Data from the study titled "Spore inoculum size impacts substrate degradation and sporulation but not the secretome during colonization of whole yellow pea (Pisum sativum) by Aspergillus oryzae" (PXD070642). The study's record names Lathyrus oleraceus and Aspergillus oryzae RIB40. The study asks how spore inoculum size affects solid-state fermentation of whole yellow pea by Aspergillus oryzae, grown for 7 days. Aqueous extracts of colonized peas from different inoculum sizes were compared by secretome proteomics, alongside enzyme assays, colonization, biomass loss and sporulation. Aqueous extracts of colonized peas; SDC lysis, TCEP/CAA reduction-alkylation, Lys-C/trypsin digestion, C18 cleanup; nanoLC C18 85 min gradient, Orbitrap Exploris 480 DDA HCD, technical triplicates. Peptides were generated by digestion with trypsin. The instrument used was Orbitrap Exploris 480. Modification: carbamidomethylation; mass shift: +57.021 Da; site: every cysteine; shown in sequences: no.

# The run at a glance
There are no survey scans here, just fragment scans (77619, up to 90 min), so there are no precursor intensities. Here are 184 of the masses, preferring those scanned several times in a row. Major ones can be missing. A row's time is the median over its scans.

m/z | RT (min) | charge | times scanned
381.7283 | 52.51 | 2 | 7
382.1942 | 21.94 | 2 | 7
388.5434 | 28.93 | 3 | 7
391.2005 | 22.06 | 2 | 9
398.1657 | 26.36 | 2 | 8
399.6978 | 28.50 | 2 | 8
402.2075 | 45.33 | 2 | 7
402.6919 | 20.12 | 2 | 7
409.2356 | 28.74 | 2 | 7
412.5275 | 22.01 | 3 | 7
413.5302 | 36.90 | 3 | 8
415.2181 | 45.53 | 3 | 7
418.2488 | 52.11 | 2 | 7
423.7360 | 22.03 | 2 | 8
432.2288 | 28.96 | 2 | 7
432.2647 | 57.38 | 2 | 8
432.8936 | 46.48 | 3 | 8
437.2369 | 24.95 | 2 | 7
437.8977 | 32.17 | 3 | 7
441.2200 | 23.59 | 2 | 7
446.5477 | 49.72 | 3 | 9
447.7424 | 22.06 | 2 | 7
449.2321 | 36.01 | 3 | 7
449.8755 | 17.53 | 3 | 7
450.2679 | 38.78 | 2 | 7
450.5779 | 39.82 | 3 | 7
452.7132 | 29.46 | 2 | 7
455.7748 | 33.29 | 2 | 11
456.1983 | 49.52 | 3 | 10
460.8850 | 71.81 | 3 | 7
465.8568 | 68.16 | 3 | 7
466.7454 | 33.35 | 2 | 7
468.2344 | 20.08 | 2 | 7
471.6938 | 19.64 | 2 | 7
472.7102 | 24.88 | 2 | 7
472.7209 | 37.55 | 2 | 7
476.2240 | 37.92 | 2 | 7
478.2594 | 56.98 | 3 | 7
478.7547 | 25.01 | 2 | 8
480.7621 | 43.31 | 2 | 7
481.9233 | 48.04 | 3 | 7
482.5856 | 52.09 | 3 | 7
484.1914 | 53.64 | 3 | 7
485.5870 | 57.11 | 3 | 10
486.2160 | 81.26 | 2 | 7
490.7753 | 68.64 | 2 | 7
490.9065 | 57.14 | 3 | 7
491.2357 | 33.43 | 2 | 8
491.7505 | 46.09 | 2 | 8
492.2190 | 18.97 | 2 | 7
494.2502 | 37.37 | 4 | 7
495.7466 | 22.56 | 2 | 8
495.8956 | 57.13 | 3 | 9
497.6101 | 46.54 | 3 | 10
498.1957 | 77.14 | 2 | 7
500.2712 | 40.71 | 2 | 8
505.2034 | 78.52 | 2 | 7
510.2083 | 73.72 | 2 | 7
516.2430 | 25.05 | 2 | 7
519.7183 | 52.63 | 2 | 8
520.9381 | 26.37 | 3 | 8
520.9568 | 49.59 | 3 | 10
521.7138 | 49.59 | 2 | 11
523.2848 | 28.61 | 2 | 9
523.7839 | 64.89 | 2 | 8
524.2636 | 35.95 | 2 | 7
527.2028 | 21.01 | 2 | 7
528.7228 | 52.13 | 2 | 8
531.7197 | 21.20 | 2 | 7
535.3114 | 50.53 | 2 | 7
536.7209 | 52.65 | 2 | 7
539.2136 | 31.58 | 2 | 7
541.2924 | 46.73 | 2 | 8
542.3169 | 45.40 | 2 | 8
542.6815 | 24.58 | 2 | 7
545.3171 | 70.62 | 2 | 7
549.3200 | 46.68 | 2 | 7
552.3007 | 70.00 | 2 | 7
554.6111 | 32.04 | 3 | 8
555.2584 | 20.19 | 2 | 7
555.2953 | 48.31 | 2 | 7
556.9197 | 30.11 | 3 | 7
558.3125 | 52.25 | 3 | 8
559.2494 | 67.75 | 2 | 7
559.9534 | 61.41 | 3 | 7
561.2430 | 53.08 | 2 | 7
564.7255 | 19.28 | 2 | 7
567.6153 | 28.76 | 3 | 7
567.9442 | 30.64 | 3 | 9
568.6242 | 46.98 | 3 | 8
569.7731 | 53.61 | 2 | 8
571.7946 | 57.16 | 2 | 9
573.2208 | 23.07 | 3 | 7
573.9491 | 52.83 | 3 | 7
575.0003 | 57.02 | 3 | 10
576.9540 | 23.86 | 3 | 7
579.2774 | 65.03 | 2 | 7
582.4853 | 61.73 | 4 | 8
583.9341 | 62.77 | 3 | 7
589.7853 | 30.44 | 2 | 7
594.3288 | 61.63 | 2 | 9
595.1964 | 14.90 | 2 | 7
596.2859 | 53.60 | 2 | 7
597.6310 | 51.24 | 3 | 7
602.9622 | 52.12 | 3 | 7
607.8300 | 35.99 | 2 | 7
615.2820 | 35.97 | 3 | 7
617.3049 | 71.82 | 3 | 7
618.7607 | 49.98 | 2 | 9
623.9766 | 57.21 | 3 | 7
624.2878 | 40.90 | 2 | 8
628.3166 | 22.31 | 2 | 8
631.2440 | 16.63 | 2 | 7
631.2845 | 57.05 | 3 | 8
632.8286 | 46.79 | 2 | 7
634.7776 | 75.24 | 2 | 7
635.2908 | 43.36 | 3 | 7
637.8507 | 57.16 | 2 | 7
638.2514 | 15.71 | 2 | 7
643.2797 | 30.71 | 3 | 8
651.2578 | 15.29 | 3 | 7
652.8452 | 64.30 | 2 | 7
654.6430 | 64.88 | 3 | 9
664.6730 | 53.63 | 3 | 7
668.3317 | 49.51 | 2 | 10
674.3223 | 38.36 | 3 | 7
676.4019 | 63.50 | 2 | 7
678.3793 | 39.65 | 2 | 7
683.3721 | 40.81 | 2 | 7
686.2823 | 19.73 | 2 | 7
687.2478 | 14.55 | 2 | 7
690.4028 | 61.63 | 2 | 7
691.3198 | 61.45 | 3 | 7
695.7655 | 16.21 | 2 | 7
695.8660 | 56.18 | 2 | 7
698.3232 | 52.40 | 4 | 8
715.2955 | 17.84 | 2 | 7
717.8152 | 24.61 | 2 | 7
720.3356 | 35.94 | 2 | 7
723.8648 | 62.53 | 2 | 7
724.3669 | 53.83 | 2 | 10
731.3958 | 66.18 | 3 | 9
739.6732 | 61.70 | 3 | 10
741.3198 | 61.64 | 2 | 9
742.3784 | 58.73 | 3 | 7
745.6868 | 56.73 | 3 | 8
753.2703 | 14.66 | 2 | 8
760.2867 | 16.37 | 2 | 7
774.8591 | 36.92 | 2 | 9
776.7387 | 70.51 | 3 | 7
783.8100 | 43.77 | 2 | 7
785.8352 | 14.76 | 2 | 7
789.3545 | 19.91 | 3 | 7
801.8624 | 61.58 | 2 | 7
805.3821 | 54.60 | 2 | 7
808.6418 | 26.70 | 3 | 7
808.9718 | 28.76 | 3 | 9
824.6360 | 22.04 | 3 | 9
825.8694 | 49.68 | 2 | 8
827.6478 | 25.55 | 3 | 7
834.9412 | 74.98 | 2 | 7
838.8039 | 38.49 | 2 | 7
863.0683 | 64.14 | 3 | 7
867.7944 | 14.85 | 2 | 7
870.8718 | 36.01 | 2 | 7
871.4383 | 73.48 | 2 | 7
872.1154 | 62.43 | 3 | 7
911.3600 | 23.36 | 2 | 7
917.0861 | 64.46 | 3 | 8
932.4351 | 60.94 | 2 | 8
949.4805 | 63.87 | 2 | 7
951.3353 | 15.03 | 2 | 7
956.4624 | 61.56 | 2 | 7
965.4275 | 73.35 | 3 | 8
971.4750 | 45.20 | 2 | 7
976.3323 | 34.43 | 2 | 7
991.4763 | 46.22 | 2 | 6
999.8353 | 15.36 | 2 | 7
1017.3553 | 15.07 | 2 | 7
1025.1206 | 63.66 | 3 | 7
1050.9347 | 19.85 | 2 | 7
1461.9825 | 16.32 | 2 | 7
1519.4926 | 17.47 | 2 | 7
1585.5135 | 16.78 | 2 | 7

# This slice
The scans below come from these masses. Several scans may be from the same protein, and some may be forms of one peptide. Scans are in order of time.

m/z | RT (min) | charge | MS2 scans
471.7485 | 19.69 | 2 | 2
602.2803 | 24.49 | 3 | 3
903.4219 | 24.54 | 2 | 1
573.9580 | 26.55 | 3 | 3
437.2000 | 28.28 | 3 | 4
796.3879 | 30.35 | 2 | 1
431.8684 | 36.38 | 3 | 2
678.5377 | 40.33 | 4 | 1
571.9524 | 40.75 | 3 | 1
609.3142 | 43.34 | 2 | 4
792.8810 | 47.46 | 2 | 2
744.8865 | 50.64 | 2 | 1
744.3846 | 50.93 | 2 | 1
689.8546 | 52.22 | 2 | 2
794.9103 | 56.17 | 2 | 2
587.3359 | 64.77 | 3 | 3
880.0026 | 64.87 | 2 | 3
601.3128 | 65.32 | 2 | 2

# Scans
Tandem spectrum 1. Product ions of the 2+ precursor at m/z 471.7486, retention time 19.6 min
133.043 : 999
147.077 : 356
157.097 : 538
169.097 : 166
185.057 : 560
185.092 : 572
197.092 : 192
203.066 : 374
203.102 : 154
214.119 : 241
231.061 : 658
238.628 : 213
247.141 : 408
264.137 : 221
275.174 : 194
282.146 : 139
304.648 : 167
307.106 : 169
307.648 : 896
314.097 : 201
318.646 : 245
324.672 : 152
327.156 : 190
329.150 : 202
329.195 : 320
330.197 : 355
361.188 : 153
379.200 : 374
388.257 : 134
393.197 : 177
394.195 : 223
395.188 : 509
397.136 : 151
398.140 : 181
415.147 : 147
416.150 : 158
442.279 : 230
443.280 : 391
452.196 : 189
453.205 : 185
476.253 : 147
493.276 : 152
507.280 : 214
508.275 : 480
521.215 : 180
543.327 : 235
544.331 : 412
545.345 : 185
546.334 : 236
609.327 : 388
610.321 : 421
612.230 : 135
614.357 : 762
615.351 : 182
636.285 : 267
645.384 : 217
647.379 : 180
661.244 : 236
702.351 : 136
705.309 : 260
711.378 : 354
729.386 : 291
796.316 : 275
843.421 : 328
Match: VNDPEIQK, probability 0.90
Source protein: hydroxyacylglutathione hydrolase (AO090120000408, Q2U626)
Fragment ions:
197.092: b2-NH3+
214.119: b2+
275.174: y2+
329.150: b3+
388.257: y3+
614.357: y5+
711.378: y6-H2O+
729.386: y6+
843.421: y7+

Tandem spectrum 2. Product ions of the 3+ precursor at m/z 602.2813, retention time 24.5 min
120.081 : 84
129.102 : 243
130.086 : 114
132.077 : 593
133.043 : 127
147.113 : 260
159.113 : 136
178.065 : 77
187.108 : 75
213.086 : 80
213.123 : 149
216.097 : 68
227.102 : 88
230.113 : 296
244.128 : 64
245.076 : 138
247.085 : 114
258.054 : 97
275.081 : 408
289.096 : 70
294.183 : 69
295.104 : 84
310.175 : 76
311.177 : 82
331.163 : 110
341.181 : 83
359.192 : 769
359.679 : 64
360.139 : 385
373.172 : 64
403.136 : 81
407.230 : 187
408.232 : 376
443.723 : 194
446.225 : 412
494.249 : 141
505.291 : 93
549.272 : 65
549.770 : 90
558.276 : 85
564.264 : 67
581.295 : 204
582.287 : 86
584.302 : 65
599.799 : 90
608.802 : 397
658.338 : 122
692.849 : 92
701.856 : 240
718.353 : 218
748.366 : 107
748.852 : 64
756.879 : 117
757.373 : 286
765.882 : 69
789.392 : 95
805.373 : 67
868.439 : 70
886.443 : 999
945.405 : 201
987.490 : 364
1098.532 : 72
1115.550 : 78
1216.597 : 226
Match: NCQSVTQTPAHGETFK, probability 0.99
Source protein: hydroxyacylglutathione hydrolase (AO090120000408, Q2U626)
Fragment ions:
120.081: imm(F)
129.102: y1-H2O+
130.086: y1-NH3+
133.043: imm(C(cam))
147.113: y1+
159.113: int(SV-CO)
187.108: int(SV)
216.097: int(QS)
230.113: int(TQ)
247.085: a2+
258.054: b2-NH3+
275.081: b2+
289.096: int(CQ)
294.183: y2+
331.163: int(TQT)
359.679: y6++
403.136: b3+
443.723: y8++
494.249: y9++
549.272: y10-H2O++
549.770: y10-NH3++
558.276: y10++
564.264: y5-NH3+
581.295: y5+
599.799: y11-H2O++
608.802: y11++
658.338: y12++
692.849: y13-H2O++
701.856: y13++
718.353: y6+
756.879: y14-H2O++
757.373: y14-NH3++
765.882: y14++
789.392: y7+
868.439: y8-H2O+
886.443: y8+
987.490: y9+
1098.532: y10-NH3+
1115.550: y10+
1216.597: y11+

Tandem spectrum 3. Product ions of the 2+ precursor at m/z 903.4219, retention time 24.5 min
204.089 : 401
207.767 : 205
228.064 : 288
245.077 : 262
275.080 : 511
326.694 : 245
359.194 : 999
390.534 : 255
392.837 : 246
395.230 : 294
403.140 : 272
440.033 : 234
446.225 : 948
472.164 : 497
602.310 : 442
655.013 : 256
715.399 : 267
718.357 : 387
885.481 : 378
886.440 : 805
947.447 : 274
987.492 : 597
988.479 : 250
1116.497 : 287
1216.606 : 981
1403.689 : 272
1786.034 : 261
Match: NCQSVTQTPAHGETFK with an M+1 precursor, probability 0.90
Source protein: hydroxyacylglutathione hydrolase (AO090120000408, Q2U626)
Fragment ions:
275.080: b2+
395.230: y3+
403.140: b3+
472.164: b4-H2O+
718.357: y6+
886.440: y8+
987.492: y9+
1216.606: y11+

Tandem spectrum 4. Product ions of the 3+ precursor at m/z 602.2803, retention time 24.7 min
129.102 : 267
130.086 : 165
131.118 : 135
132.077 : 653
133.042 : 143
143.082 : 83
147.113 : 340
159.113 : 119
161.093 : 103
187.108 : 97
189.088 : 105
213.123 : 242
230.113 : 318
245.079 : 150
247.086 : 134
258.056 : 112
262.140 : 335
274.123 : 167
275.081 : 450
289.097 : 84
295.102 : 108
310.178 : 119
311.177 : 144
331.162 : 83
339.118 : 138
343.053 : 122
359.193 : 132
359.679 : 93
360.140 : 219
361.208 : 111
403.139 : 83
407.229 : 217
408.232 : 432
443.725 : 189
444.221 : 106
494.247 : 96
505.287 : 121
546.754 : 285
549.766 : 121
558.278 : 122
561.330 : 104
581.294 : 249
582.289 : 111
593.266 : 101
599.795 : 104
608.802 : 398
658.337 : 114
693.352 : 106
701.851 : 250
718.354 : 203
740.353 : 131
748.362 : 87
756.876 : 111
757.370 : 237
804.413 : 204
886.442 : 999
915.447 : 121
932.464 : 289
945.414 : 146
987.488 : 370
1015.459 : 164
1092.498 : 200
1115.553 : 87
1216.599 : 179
Same precursor as scan 2 and at about the same time. Shared peaks include that scan's y9+, y9++, y10+, y10++, y11+, y11++, y12++ and y13++.
Match: NCQSVTQTPAHGETFK, probability 0.99
Source protein: hydroxyacylglutathione hydrolase (AO090120000408, Q2U626)
Fragment ions:
129.102: y1-H2O+
130.086: y1-NH3+
133.042: imm(C(cam))
147.113: y1+
159.113: int(SV-CO)
187.108: int(SV)
230.113: int(TQ)
247.086: a2+
258.056: b2-NH3+
275.081: b2+
289.097: int(CQ)
331.162: int(TQT)
359.679: y6++
403.139: b3+
443.725: y8++
494.247: y9++
549.766: y10-NH3++
558.278: y10++
581.294: y5+
593.266: int(PAHGET)
599.795: y11-H2O++
608.802: y11++
658.337: y12++
701.851: y13++
718.354: y6+
756.876: y14-H2O++
757.370: y14-NH3++
886.442: y8+
987.488: y9+
1115.553: y10+
1216.599: y11+

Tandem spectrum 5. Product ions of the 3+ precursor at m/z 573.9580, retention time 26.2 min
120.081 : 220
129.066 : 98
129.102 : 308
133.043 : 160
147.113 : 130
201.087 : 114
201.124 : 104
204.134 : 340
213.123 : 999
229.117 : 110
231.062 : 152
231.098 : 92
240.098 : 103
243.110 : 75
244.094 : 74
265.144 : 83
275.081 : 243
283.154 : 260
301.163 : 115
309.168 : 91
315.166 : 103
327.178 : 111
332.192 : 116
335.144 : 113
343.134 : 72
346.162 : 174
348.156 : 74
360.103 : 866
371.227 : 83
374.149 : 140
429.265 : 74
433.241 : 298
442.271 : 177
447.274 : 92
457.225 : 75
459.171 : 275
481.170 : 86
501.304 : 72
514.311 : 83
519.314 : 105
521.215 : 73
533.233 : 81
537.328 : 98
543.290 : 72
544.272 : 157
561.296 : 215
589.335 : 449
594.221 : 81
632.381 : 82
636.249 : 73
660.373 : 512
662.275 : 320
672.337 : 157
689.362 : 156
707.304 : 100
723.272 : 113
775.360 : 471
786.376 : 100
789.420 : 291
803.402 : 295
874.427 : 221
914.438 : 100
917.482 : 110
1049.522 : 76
Match: KLEAFAEQNQQTQGK, probability 0.99
Source protein: hydroxyacylglutathione hydrolase (AO090120000408, Q2U626)
Fragment ions:
120.081: imm(F)
129.102: y1-H2O+
147.113: y1+
201.087: int(EA)
204.134: y2+
213.123: b4-NH3++
243.110: int(QN)
315.166: y3-NH3+
332.192: y3+
348.156: int(EAF)
371.227: b3+
433.241: y4+
442.271: b4+
457.225: y8-H2O++
543.290: y5-H2O+
544.272: y5-NH3+
561.296: y5+
589.335: b5+
632.381: a6+
660.373: b6+
672.337: y6-NH3+
689.362: y6+
786.376: y7-NH3+
789.420: b7+
803.402: y7+
914.438: y8-NH3+
917.482: b8+

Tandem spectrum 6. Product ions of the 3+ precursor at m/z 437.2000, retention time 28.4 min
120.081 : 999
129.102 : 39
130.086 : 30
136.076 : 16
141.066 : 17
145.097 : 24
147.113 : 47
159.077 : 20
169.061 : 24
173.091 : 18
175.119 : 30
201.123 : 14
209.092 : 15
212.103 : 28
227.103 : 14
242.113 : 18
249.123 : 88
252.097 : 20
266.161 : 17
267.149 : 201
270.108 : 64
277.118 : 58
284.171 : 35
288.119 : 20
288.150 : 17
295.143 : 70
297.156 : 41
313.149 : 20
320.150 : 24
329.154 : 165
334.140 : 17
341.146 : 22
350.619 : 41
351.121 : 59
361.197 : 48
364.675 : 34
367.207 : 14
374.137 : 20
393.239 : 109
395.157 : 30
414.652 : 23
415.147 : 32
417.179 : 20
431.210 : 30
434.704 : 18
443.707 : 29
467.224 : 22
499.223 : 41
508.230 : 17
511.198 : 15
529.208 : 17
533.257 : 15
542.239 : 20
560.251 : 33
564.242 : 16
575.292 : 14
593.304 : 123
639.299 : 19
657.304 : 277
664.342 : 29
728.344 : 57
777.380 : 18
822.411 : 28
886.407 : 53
Match: FFEGTAPEM[Oxidation]HK, probability 0.99
Source protein: hydroxyacylglutathione hydrolase (AO090120000408, Q2U626)
Fragment ions:
120.081: imm(F)
129.102: y1-H2O+
130.086: y1-NH3+
141.066: int(GT-H2O)
145.097: int(TA-CO)
147.113: y1+
159.077: int(GT)
173.091: int(TA)
209.092: int(PE-H2O)
227.103: int(PE)
249.123: int(FE-CO)
266.161: y2-H2O+
267.149: a2+
270.108: int(EGT-H2O)
277.118: int(FE)
284.171: y2+
288.119: int(EGT)
295.143: b2+
297.156: y5-CH4SO++
320.150: y5-H2O++
329.154: y5++
334.140: int(FEG)
364.675: y6++
367.207: y3-CH4SO+
374.137: int(PEM[Oxidation])
431.210: y3+
434.704: y8-H2O++
443.707: y8++
499.223: y9-H2O++
508.230: y9++
511.198: int(PEM[Oxidation]H)
542.239: y4-H2O+
560.251: y4+
564.242: b5-H2O+
593.304: y5-CH4SO+
639.299: y5-H2O+
657.304: y5+
664.342: y6-CH4SO+
728.344: y6+
822.411: y8-CH4SO+
886.407: y8+

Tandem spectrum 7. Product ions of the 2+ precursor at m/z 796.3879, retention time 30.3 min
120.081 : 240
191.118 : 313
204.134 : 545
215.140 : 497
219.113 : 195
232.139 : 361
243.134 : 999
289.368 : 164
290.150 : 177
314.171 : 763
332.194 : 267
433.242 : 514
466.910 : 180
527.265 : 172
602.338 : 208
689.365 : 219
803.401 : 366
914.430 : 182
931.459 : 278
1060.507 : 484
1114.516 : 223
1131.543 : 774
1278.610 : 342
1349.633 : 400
Against scan 5, the neutral mass is about 128.09 Da lighter. The peaks in common include that scan's y2+, y3+, y4+, y6+ and y7+. Shifted by that mass: scan 5's b3+ to 243.134 (b2+ here), b4+ to 314.171 (b3+ here).
Match: LEAFAEQNQQTQGK, probability 0.99
Source protein: hydroxyacylglutathione hydrolase (AO090120000408, Q2U626)
Fragment ions:
120.081: imm(F)
191.118: int(AF-CO)
204.134: y2+
215.140: a2+
219.113: int(AF)
243.134: b2+
290.150: int(AFA)
314.171: b3+
332.194: y3+
433.242: y4+
689.365: y6+
803.401: y7+
914.430: y8-NH3+
931.459: y8+
1060.507: y9+
1114.516: y10-NH3+
1131.543: y10+
1278.610: y11+
1349.633: y12+

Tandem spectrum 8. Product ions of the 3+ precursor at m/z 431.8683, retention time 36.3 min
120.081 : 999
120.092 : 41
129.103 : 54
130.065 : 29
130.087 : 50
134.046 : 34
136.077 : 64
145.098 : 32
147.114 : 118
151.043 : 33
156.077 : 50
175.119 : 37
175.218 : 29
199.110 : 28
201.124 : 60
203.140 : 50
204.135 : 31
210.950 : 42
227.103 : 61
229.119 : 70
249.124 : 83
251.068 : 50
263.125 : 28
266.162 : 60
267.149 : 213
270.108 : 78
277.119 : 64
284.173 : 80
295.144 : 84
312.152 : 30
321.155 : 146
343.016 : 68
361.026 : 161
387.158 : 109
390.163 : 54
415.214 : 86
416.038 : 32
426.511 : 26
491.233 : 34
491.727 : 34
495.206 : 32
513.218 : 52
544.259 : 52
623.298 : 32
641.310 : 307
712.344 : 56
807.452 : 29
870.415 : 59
Against scan 6, the neutral mass is about 16.00 Da lighter. The peaks in common include that scan's b2+, y1+ and y2+. Moved by the same mass, divided by the ion's charge: that scan's y3+ to 415.214, y4+ to 544.259, y5+ to 641.310, y5++ to 321.155, y6+ to 712.344.
Match: FFEGTAPEMHK, probability 0.99
Source protein: hydroxyacylglutathione hydrolase (AO090120000408, Q2U626)
Fragment ions:
120.081: imm(F)
129.103: y1-H2O+
130.087: y1-NH3+
147.114: y1+
199.110: int(PE-CO)
227.103: int(PE)
249.124: int(FE-CO)
266.162: y2-H2O+
267.149: a2+
277.119: int(FE)
284.173: y2+
295.144: b2+
312.152: y5-H2O++
321.155: y5++
415.214: y3+
491.233: y9-H2O++
491.727: y9-NH3++
495.206: int(PEMH)
544.259: y4+
623.298: y5-H2O+
641.310: y5+
712.344: y6+
870.415: y8+

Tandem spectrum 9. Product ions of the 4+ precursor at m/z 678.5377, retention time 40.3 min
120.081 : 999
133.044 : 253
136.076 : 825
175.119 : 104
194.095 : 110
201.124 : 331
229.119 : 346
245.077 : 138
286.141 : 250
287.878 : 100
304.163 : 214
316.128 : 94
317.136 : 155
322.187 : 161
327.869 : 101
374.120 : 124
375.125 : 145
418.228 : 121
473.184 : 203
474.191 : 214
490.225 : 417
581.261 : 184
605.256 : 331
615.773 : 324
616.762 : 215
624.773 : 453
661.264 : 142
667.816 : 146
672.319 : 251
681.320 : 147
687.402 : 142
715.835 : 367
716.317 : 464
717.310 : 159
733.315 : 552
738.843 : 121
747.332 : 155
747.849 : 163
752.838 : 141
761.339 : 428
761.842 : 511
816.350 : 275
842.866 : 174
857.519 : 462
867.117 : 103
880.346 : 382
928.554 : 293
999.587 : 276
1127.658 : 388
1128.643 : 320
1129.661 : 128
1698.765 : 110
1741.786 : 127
Match: ALHTPCHTQDSICYFM[Oxidation]QDGEER, probability 0.99
Source protein: hydroxyacylglutathione hydrolase (AO090120000408, Q2U626)
Fragment ions:
120.081: imm(F)
133.044: imm(C(cam))
136.076: imm(Y)
175.119: y1+
201.124: int(SI)
304.163: y2+
322.187: b3+
490.225: y4+
581.261: b10++
605.256: y5+
615.773: b11-H2O++
624.773: b11++
672.319: b12-H2O++
681.320: b12++
733.315: y6+
761.339: b13++
761.842: b13++ iso1
816.350: y7-CH4SO+
842.866: b14++
880.346: y7+

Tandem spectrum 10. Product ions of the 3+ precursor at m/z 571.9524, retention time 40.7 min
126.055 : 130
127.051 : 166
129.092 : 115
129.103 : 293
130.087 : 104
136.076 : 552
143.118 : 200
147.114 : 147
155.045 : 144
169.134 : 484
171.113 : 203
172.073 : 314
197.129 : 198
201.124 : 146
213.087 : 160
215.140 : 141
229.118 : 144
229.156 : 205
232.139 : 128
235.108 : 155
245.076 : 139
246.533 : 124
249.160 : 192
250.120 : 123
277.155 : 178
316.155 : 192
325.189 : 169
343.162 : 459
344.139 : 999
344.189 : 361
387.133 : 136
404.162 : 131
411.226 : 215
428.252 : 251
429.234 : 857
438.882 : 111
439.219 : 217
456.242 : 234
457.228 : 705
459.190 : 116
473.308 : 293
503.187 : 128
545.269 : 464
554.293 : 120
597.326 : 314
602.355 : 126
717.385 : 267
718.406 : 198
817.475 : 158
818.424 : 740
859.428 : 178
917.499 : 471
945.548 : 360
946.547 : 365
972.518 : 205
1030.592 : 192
Match: GNNYAYLVTDEPTKK with an M+1 precursor, probability 0.85 or GNN[Deamidated]YAYLVTDEPTKK, probability 0.15
Either deamidation, or the instrument picked a heavier isotope.
Source protein: hydroxyacylglutathione hydrolase (AO090120000408, Q2U626)
Fragment ions (first sequence):
129.103: y1-H2O+
130.087: y1-NH3+
136.076: imm(Y)
147.114: y1+
155.045: b2-NH3+
172.073: b2+
429.234: int(LVTD)
473.308: y4+
503.187: b5-NH3+
597.326: y10++
602.355: y5+
717.385: y6+
818.424: y7+
917.499: y8+
1030.592: y9+

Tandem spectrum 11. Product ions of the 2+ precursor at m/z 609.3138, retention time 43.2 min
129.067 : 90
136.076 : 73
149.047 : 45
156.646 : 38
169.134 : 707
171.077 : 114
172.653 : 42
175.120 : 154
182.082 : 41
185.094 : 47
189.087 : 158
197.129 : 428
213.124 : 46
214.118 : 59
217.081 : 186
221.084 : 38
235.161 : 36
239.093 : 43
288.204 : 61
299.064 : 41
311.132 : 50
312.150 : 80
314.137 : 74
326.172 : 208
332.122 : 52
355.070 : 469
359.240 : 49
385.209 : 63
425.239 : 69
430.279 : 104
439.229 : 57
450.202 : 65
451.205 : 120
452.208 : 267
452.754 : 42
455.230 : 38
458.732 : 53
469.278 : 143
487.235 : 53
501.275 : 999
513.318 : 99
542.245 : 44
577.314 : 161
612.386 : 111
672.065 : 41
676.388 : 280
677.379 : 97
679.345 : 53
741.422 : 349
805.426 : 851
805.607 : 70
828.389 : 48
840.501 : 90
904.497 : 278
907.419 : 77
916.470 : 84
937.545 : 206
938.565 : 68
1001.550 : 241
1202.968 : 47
Match: TDPVEVM[Oxidation]AALR, probability 0.99
Source protein: hydroxyacylglutathione hydrolase (AO090120000408, Q2U626)
Fragment ions:
169.134: int(PV-CO)
175.120: y1+
189.087: a2+
197.129: int(PV)
217.081: b2+
288.204: y2+
314.137: b3+
326.172: int(PVE)
359.240: y3+
425.239: int(PVEV)
430.279: y4+
452.754: y8++
469.278: y9-CH4SO++
501.275: y9++
513.318: y5-CH4SO+
542.245: b5+
577.314: y5+
612.386: y6-CH4SO+
676.388: y6+
805.426: y7+
840.501: y8-CH4SO+
904.497: y8+
937.545: y9-CH4SO+
1001.550: y9+

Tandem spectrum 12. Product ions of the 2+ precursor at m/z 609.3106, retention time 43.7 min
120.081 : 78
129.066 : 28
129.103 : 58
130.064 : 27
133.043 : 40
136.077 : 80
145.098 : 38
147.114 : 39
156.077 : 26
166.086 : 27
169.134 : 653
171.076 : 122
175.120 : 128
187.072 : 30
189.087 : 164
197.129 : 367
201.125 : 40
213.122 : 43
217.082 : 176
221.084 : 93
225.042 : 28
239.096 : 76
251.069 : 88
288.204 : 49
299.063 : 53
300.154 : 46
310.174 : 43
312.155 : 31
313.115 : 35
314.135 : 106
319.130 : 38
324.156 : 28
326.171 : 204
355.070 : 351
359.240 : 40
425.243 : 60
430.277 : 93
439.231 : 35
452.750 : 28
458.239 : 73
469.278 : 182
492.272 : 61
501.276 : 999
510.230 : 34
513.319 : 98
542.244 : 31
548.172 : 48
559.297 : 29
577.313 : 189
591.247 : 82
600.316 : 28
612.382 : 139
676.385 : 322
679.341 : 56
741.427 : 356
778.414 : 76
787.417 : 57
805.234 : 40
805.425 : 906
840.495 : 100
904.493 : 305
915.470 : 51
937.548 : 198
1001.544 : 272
The same precursor as scan 11. Shared peaks include scan 11's y4+, y5+, y6+, y7+, y8+, y8++, y9+ and y9++.
Match: TDPVEVM[Oxidation]AALR, probability 0.99
Source protein: hydroxyacylglutathione hydrolase (AO090120000408, Q2U626)
Fragment ions:
169.134: int(PV-CO)
175.120: y1+
189.087: a2+
197.129: int(PV)
217.082: b2+
288.204: y2+
312.155: int(DPV)
314.135: b3+
326.171: int(PVE)
359.240: y3+
425.243: int(PVEV)
430.277: y4+
452.750: y8++
469.278: y9-CH4SO++
492.272: y9-H2O++
501.276: y9++
542.244: b5+
577.313: y5+
612.382: y6-CH4SO+
676.385: y6+
741.427: y7-CH4SO+
787.417: y7-H2O+
805.425: y7+
840.495: y8-CH4SO+
904.493: y8+
937.548: y9-CH4SO+
1001.544: y9+

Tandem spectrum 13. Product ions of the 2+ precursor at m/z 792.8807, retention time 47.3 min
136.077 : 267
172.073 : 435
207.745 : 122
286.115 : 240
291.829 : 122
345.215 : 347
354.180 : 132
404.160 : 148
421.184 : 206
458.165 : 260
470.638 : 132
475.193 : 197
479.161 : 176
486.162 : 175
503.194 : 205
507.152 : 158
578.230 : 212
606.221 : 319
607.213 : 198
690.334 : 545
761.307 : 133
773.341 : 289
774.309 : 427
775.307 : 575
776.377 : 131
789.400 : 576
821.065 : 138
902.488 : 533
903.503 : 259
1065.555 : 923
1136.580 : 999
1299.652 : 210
Match: GNNYAYLVTDEPTK, probability 0.99
Source protein: hydroxyacylglutathione hydrolase (AO090120000408, Q2U626)
Fragment ions:
136.077: imm(Y)
172.073: b2+
286.115: b3+
345.215: y3+
503.194: b5-NH3+
690.334: y6+
789.400: y7+
902.488: y8+
1065.555: y9+
1136.580: y10+
1299.652: y11+

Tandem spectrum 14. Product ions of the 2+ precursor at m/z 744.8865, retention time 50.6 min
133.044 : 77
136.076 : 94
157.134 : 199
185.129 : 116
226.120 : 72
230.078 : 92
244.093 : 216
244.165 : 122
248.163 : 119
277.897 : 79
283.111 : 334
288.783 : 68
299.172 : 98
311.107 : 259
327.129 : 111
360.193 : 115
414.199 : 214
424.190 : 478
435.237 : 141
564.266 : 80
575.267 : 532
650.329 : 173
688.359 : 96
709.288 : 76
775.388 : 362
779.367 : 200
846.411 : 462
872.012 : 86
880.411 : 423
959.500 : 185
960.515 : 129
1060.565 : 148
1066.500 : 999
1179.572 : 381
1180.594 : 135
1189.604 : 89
Match: ALNETLASLPDDTK with an M+1 precursor, probability 0.99
Source protein: hydroxyacylglutathione hydrolase (AO090120000408, Q2U626)
Fragment ions:
157.134: a2+
185.129: b2+
248.163: y2+
299.172: b3+
575.267: y5+
688.359: y6+
775.388: y7+
846.411: y8+
959.500: y9+
1060.565: y10+
1189.604: y11+

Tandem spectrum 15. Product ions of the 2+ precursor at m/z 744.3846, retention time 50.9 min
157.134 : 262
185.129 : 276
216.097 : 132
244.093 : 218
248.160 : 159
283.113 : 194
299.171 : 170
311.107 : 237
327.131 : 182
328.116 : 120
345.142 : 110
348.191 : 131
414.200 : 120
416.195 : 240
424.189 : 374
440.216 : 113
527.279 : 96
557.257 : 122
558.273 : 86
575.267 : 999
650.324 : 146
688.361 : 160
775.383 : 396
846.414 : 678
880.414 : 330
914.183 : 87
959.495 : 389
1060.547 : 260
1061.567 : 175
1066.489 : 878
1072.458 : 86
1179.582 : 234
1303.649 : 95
Match: ALNETLASLPDDTK, probability 0.99
Source protein: hydroxyacylglutathione hydrolase (AO090120000408, Q2U626)
Fragment ions:
157.134: a2+
185.129: b2+
216.097: int(NE-CO)
244.093: int(NE)
248.160: y2+
299.171: b3+
327.131: int(NET-H2O)
328.116: int(PDD)
345.142: int(NET)
557.257: y5-H2O+
575.267: y5+
688.361: y6+
775.383: y7+
846.414: y8+
959.495: y9+
1060.547: y10+
1303.649: y12+
Likely co-fragmented peptide: M[Oxidation]YIWTESQPYR, 2+, precursor 745.34. Ions: b2+ 311.107, b3+ 424.189, y5+ 650.324, y7+ 880.414, y8+ 1066.489, y9+ 1179.582

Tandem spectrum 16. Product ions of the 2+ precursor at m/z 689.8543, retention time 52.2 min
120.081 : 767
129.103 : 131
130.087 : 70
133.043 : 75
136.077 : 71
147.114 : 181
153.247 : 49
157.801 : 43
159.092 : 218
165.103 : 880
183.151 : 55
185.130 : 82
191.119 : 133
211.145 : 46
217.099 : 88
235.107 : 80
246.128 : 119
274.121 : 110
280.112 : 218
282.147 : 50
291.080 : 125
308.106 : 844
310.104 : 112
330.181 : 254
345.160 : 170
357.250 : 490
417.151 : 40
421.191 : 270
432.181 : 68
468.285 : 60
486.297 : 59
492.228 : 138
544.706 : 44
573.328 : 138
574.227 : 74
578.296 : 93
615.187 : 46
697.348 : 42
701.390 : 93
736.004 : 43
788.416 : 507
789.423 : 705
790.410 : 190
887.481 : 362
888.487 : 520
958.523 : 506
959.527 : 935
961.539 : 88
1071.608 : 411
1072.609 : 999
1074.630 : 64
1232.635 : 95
Match: FCLAVSQSEPIK, probability 0.99
Source protein: hydroxyacylglutathione hydrolase (AO090120000408, Q2U626)
Fragment ions:
120.081: imm(F)
129.103: y1-H2O+
130.087: y1-NH3+
133.043: imm(C(cam))
147.114: y1+
183.151: int(PI-CO)
185.130: int(LA)
211.145: int(PI)
246.128: int(CL-CO)
274.121: int(CL)
280.112: a2+
308.106: b2+
345.160: int(CLA)
357.250: y3+
421.191: b3+
468.285: y4-H2O+
486.297: y4+
492.228: b4+
573.328: y5+
701.390: y6+
788.416: y7+
887.481: y8+
958.523: y9+
1071.608: y10+

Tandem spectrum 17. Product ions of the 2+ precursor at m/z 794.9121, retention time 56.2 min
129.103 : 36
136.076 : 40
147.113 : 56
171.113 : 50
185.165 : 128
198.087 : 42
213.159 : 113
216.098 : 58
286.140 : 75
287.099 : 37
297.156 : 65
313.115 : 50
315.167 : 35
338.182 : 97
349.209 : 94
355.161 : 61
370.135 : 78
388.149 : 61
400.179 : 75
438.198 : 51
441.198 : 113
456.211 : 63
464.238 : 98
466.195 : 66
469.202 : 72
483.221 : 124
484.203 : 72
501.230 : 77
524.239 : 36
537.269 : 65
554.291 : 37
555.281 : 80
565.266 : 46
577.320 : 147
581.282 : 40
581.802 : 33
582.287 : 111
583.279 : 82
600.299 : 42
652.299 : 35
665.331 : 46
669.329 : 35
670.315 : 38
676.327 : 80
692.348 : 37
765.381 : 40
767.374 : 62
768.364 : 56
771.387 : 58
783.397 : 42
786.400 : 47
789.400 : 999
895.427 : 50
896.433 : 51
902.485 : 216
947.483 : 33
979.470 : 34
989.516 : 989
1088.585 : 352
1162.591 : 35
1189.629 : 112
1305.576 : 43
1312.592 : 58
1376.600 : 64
Match: GLNSLDSLEDSLPTK, probability 0.85 or something unlisted, probability 0.15
Source protein: Uncharacterized protein (KIW84_060908, A0A9D5A4F9, Pisum sativum)
Fragment ions:
129.103: y1-H2O+
147.113: y1+
171.113: b2+
297.156: int(LNS-H2O)
315.167: int(LNS)
355.161: b4-NH3+
582.287: b6-H2O+
583.279: b6-NH3+
600.299: b6+
771.387: y7-H2O+
786.400: precursor-NH3++
789.400: y7+
902.485: y8+
989.516: y9+

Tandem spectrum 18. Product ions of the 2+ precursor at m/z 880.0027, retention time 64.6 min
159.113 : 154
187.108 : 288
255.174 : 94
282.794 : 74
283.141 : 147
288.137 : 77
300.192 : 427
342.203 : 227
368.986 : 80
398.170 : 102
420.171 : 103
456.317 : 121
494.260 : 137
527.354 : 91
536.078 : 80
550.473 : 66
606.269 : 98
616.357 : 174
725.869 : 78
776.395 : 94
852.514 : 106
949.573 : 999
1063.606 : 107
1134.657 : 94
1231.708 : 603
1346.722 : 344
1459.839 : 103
Match: SVIIDPANPPEVAPVLK, probability 0.99
Source protein: hydroxyacylglutathione hydrolase (AO090120000408, Q2U626)
Fragment ions:
159.113: a2+
187.108: b2+
283.141: int(PAN)
300.192: b3+
342.203: int(IID)
398.170: int(DPAN)
456.317: y4+
494.260: int(PPEVA)
527.354: y5+
616.357: y12++
852.514: y8+
949.573: y9+
1063.606: y10+
1134.657: y11+
1231.708: y12+
1346.722: y13+
1459.839: y14+

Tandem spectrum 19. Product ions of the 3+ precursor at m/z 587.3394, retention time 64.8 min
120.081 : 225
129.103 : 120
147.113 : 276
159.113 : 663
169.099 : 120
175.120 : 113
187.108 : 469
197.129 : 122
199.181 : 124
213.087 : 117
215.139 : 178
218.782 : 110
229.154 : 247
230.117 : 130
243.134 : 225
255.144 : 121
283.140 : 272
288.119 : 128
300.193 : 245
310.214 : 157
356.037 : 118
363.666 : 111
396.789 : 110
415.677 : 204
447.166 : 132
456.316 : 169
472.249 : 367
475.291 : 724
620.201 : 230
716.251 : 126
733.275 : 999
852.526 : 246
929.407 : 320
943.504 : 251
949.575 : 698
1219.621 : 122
Match: SVIIDPANPPEVAPVLK with an M+1 precursor, probability 0.90
Source protein: hydroxyacylglutathione hydrolase (AO090120000408, Q2U626)
Fragment ions:
129.103: y1-H2O+
147.113: y1+
159.113: a2+
169.099: b2-H2O+
187.108: b2+
283.140: int(PAN)
300.193: b3+
310.214: int(PVL)
456.316: y4+
475.291: y9++
852.526: y8+
949.575: y9+

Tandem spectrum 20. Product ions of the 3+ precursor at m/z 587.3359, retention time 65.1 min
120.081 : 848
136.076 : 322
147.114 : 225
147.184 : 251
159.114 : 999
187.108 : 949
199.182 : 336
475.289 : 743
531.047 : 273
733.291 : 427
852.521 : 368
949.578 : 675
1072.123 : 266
Match: SVIIDPANPPEVAPVLK with an M+1 precursor, probability 0.70 or SVIIDPAN[Deamidated]PPEVAPVLK, probability 0.15
Either deamidation, or the instrument picked a heavier isotope.
Source protein: hydroxyacylglutathione hydrolase (AO090120000408, Q2U626)
Fragment ions (first sequence):
147.114: y1+
159.114: a2+
187.108: b2+
475.289: y9++
852.521: y8+
949.578: y9+

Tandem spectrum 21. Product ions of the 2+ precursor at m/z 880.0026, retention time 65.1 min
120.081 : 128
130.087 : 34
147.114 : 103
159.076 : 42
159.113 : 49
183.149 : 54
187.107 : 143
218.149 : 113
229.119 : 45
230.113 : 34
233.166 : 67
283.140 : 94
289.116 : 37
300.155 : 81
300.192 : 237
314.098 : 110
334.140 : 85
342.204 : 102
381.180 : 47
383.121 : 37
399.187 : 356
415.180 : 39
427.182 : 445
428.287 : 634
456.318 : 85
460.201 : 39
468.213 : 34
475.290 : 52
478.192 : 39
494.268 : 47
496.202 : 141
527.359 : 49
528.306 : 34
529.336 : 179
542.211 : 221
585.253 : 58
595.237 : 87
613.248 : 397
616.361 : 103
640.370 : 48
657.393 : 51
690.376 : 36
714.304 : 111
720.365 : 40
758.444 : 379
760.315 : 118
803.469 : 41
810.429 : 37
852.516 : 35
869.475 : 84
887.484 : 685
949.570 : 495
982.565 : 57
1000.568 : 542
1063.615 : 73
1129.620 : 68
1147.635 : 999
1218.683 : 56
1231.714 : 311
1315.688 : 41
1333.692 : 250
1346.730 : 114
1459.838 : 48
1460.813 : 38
Same precursor as scan 18 and at about the same time. Shared peaks include scan 18's y5+, y8+, y9+, y10+, y12+, y12++, y13+ and y14+.
Match: SVIIDPANPPEVAPVLK, probability 0.99
Source protein: hydroxyacylglutathione hydrolase (AO090120000408, Q2U626)
Fragment ions:
130.087: y1-NH3+
147.114: y1+
159.113: a2+
187.107: b2+
283.140: int(PAN)
300.155: int(EVA)
300.192: b3+
342.204: int(IID)
456.318: y4+
475.290: y9++
527.359: y5+
528.306: b5+
616.361: y12++
810.429: b8+
852.516: y8+
949.570: y9+
1063.615: y10+
1231.714: y12+
1346.730: y13+
1459.838: y14+

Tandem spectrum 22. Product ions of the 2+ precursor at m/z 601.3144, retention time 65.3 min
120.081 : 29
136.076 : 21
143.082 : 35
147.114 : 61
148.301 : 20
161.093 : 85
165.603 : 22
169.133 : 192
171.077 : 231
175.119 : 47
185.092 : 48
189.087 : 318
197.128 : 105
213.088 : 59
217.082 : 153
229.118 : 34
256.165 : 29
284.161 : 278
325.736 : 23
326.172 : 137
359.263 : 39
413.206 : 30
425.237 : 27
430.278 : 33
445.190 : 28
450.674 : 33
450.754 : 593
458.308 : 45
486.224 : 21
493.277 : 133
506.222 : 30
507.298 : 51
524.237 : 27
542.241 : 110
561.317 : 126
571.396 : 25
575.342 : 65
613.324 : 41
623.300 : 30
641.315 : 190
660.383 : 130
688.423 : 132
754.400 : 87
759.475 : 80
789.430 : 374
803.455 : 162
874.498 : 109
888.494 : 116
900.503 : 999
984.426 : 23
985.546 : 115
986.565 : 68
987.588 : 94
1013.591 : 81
Against scan 12, the neutral mass is about 15.99 Da lighter. Recurring here: that scan's b2+, b5+, y1+ and y4+. Shifted by that mass: scan 12's y5+ to 561.317, y6+ to 660.383, y7+ to 789.430, y8+ to 888.494, y9+ to 985.546.
Match: TDPVEVMAALR, probability 0.99
Source protein: hydroxyacylglutathione hydrolase (AO090120000408, Q2U626)
Fragment ions:
175.119: y1+
189.087: a2+
217.082: b2+
256.165: int(AAL)
326.172: int(PVE)
413.206: b4+
425.237: int(PVEV)
430.278: y4+
493.277: y9++
524.237: b5-H2O+
542.241: b5+
561.317: y5+
623.300: b6-H2O+
641.315: b6+
660.383: y6+
789.430: y7+
888.494: y8+
985.546: y9+
Likely co-fragmented peptide: STLPDLSEVIK, 2+, precursor 601.34. Ions: y1+ 147.114, y3+ 359.263, y5+ 575.342, y6+ 688.423, y7+ 803.455, y8+ 900.503, y9+ 1013.591

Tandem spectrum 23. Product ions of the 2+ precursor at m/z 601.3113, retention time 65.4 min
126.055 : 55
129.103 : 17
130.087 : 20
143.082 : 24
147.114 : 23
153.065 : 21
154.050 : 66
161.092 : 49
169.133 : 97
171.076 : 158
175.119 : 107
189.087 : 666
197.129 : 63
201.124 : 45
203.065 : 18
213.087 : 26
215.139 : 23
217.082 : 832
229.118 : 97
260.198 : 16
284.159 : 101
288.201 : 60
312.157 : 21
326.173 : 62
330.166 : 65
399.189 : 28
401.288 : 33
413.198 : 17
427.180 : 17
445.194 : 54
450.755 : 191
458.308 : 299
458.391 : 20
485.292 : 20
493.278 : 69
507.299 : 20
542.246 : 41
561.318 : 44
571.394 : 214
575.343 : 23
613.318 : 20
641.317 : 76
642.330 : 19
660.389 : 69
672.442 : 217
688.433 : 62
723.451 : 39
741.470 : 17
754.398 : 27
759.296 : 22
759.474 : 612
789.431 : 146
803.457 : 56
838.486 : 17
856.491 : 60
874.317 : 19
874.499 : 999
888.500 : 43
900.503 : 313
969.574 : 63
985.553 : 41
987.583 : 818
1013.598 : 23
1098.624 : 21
The same precursor as scan 22 and at about the same time. Recurring here: that scan's b6+, y1+, y5+, y6+, y7+, y8+, y9+ and y9++.
Match: TDPVEVMAALR, probability 0.90
Source protein: hydroxyacylglutathione hydrolase (AO090120000408, Q2U626)
Fragment ions:
175.119: y1+
189.087: a2+
217.082: b2+
288.201: y2+
312.157: int(DPV)
326.173: int(PVE)
493.278: y9++
542.246: b5+
561.318: y5+
613.318: a6+
641.317: b6+
660.389: y6+
789.431: y7+
888.500: y8+
985.553: y9+

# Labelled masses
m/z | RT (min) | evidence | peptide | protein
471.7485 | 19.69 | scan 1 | VNDPEIQK | hydroxyacylglutathione hydrolase (Q2U626)
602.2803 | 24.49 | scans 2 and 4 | NCQSVTQTPAHGETFK | hydroxyacylglutathione hydrolase (Q2U626)
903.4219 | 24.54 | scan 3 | NCQSVTQTPAHGETFK with an M+1 precursor | hydroxyacylglutathione hydrolase (Q2U626)
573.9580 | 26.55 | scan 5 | KLEAFAEQNQQTQGK | hydroxyacylglutathione hydrolase (Q2U626)
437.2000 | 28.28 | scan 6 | FFEGTAPEM[Oxidation]HK | hydroxyacylglutathione hydrolase (Q2U626)
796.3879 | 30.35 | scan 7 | LEAFAEQNQQTQGK | hydroxyacylglutathione hydrolase (Q2U626)
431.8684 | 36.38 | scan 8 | FFEGTAPEMHK | hydroxyacylglutathione hydrolase (Q2U626)
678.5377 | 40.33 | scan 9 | ALHTPCHTQDSICYFM[Oxidation]QDGEER | hydroxyacylglutathione hydrolase (Q2U626)
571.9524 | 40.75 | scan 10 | GNNYAYLVTDEPTKK with an M+1 precursor | hydroxyacylglutathione hydrolase (Q2U626)
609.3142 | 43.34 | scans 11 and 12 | TDPVEVM[Oxidation]AALR | hydroxyacylglutathione hydrolase (Q2U626)
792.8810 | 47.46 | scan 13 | GNNYAYLVTDEPTK | hydroxyacylglutathione hydrolase (Q2U626)
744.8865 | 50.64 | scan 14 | ALNETLASLPDDTK with an M+1 precursor | hydroxyacylglutathione hydrolase (Q2U626)
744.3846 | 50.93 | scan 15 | ALNETLASLPDDTK | hydroxyacylglutathione hydrolase (Q2U626)
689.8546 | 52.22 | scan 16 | FCLAVSQSEPIK | hydroxyacylglutathione hydrolase (Q2U626)
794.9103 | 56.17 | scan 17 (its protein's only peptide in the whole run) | GLNSLDSLEDSLPTK | Uncharacterized protein (A0A9D5A4F9) (rests on one peptide)
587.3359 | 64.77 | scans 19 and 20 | SVIIDPANPPEVAPVLK with an M+1 precursor | hydroxyacylglutathione hydrolase (Q2U626)
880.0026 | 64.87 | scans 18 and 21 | SVIIDPANPPEVAPVLK | hydroxyacylglutathione hydrolase (Q2U626)
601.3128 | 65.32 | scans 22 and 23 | TDPVEVMAALR | hydroxyacylglutathione hydrolase (Q2U626)

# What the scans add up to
- Scans 1, 2, 3, 4, 5, 6, 7, 8, 9, 10, 11, 12, 13, 14, 15, 16, 18, 19, 20, 21, 22 and 23: 12 peptides of hydroxyacylglutathione hydrolase (AO090120000408, Q2U626). These scans cover residues 13-44, 88-103, 112-133, 149-173, 187-213, 228-235 and 240-250 of its 256 residues.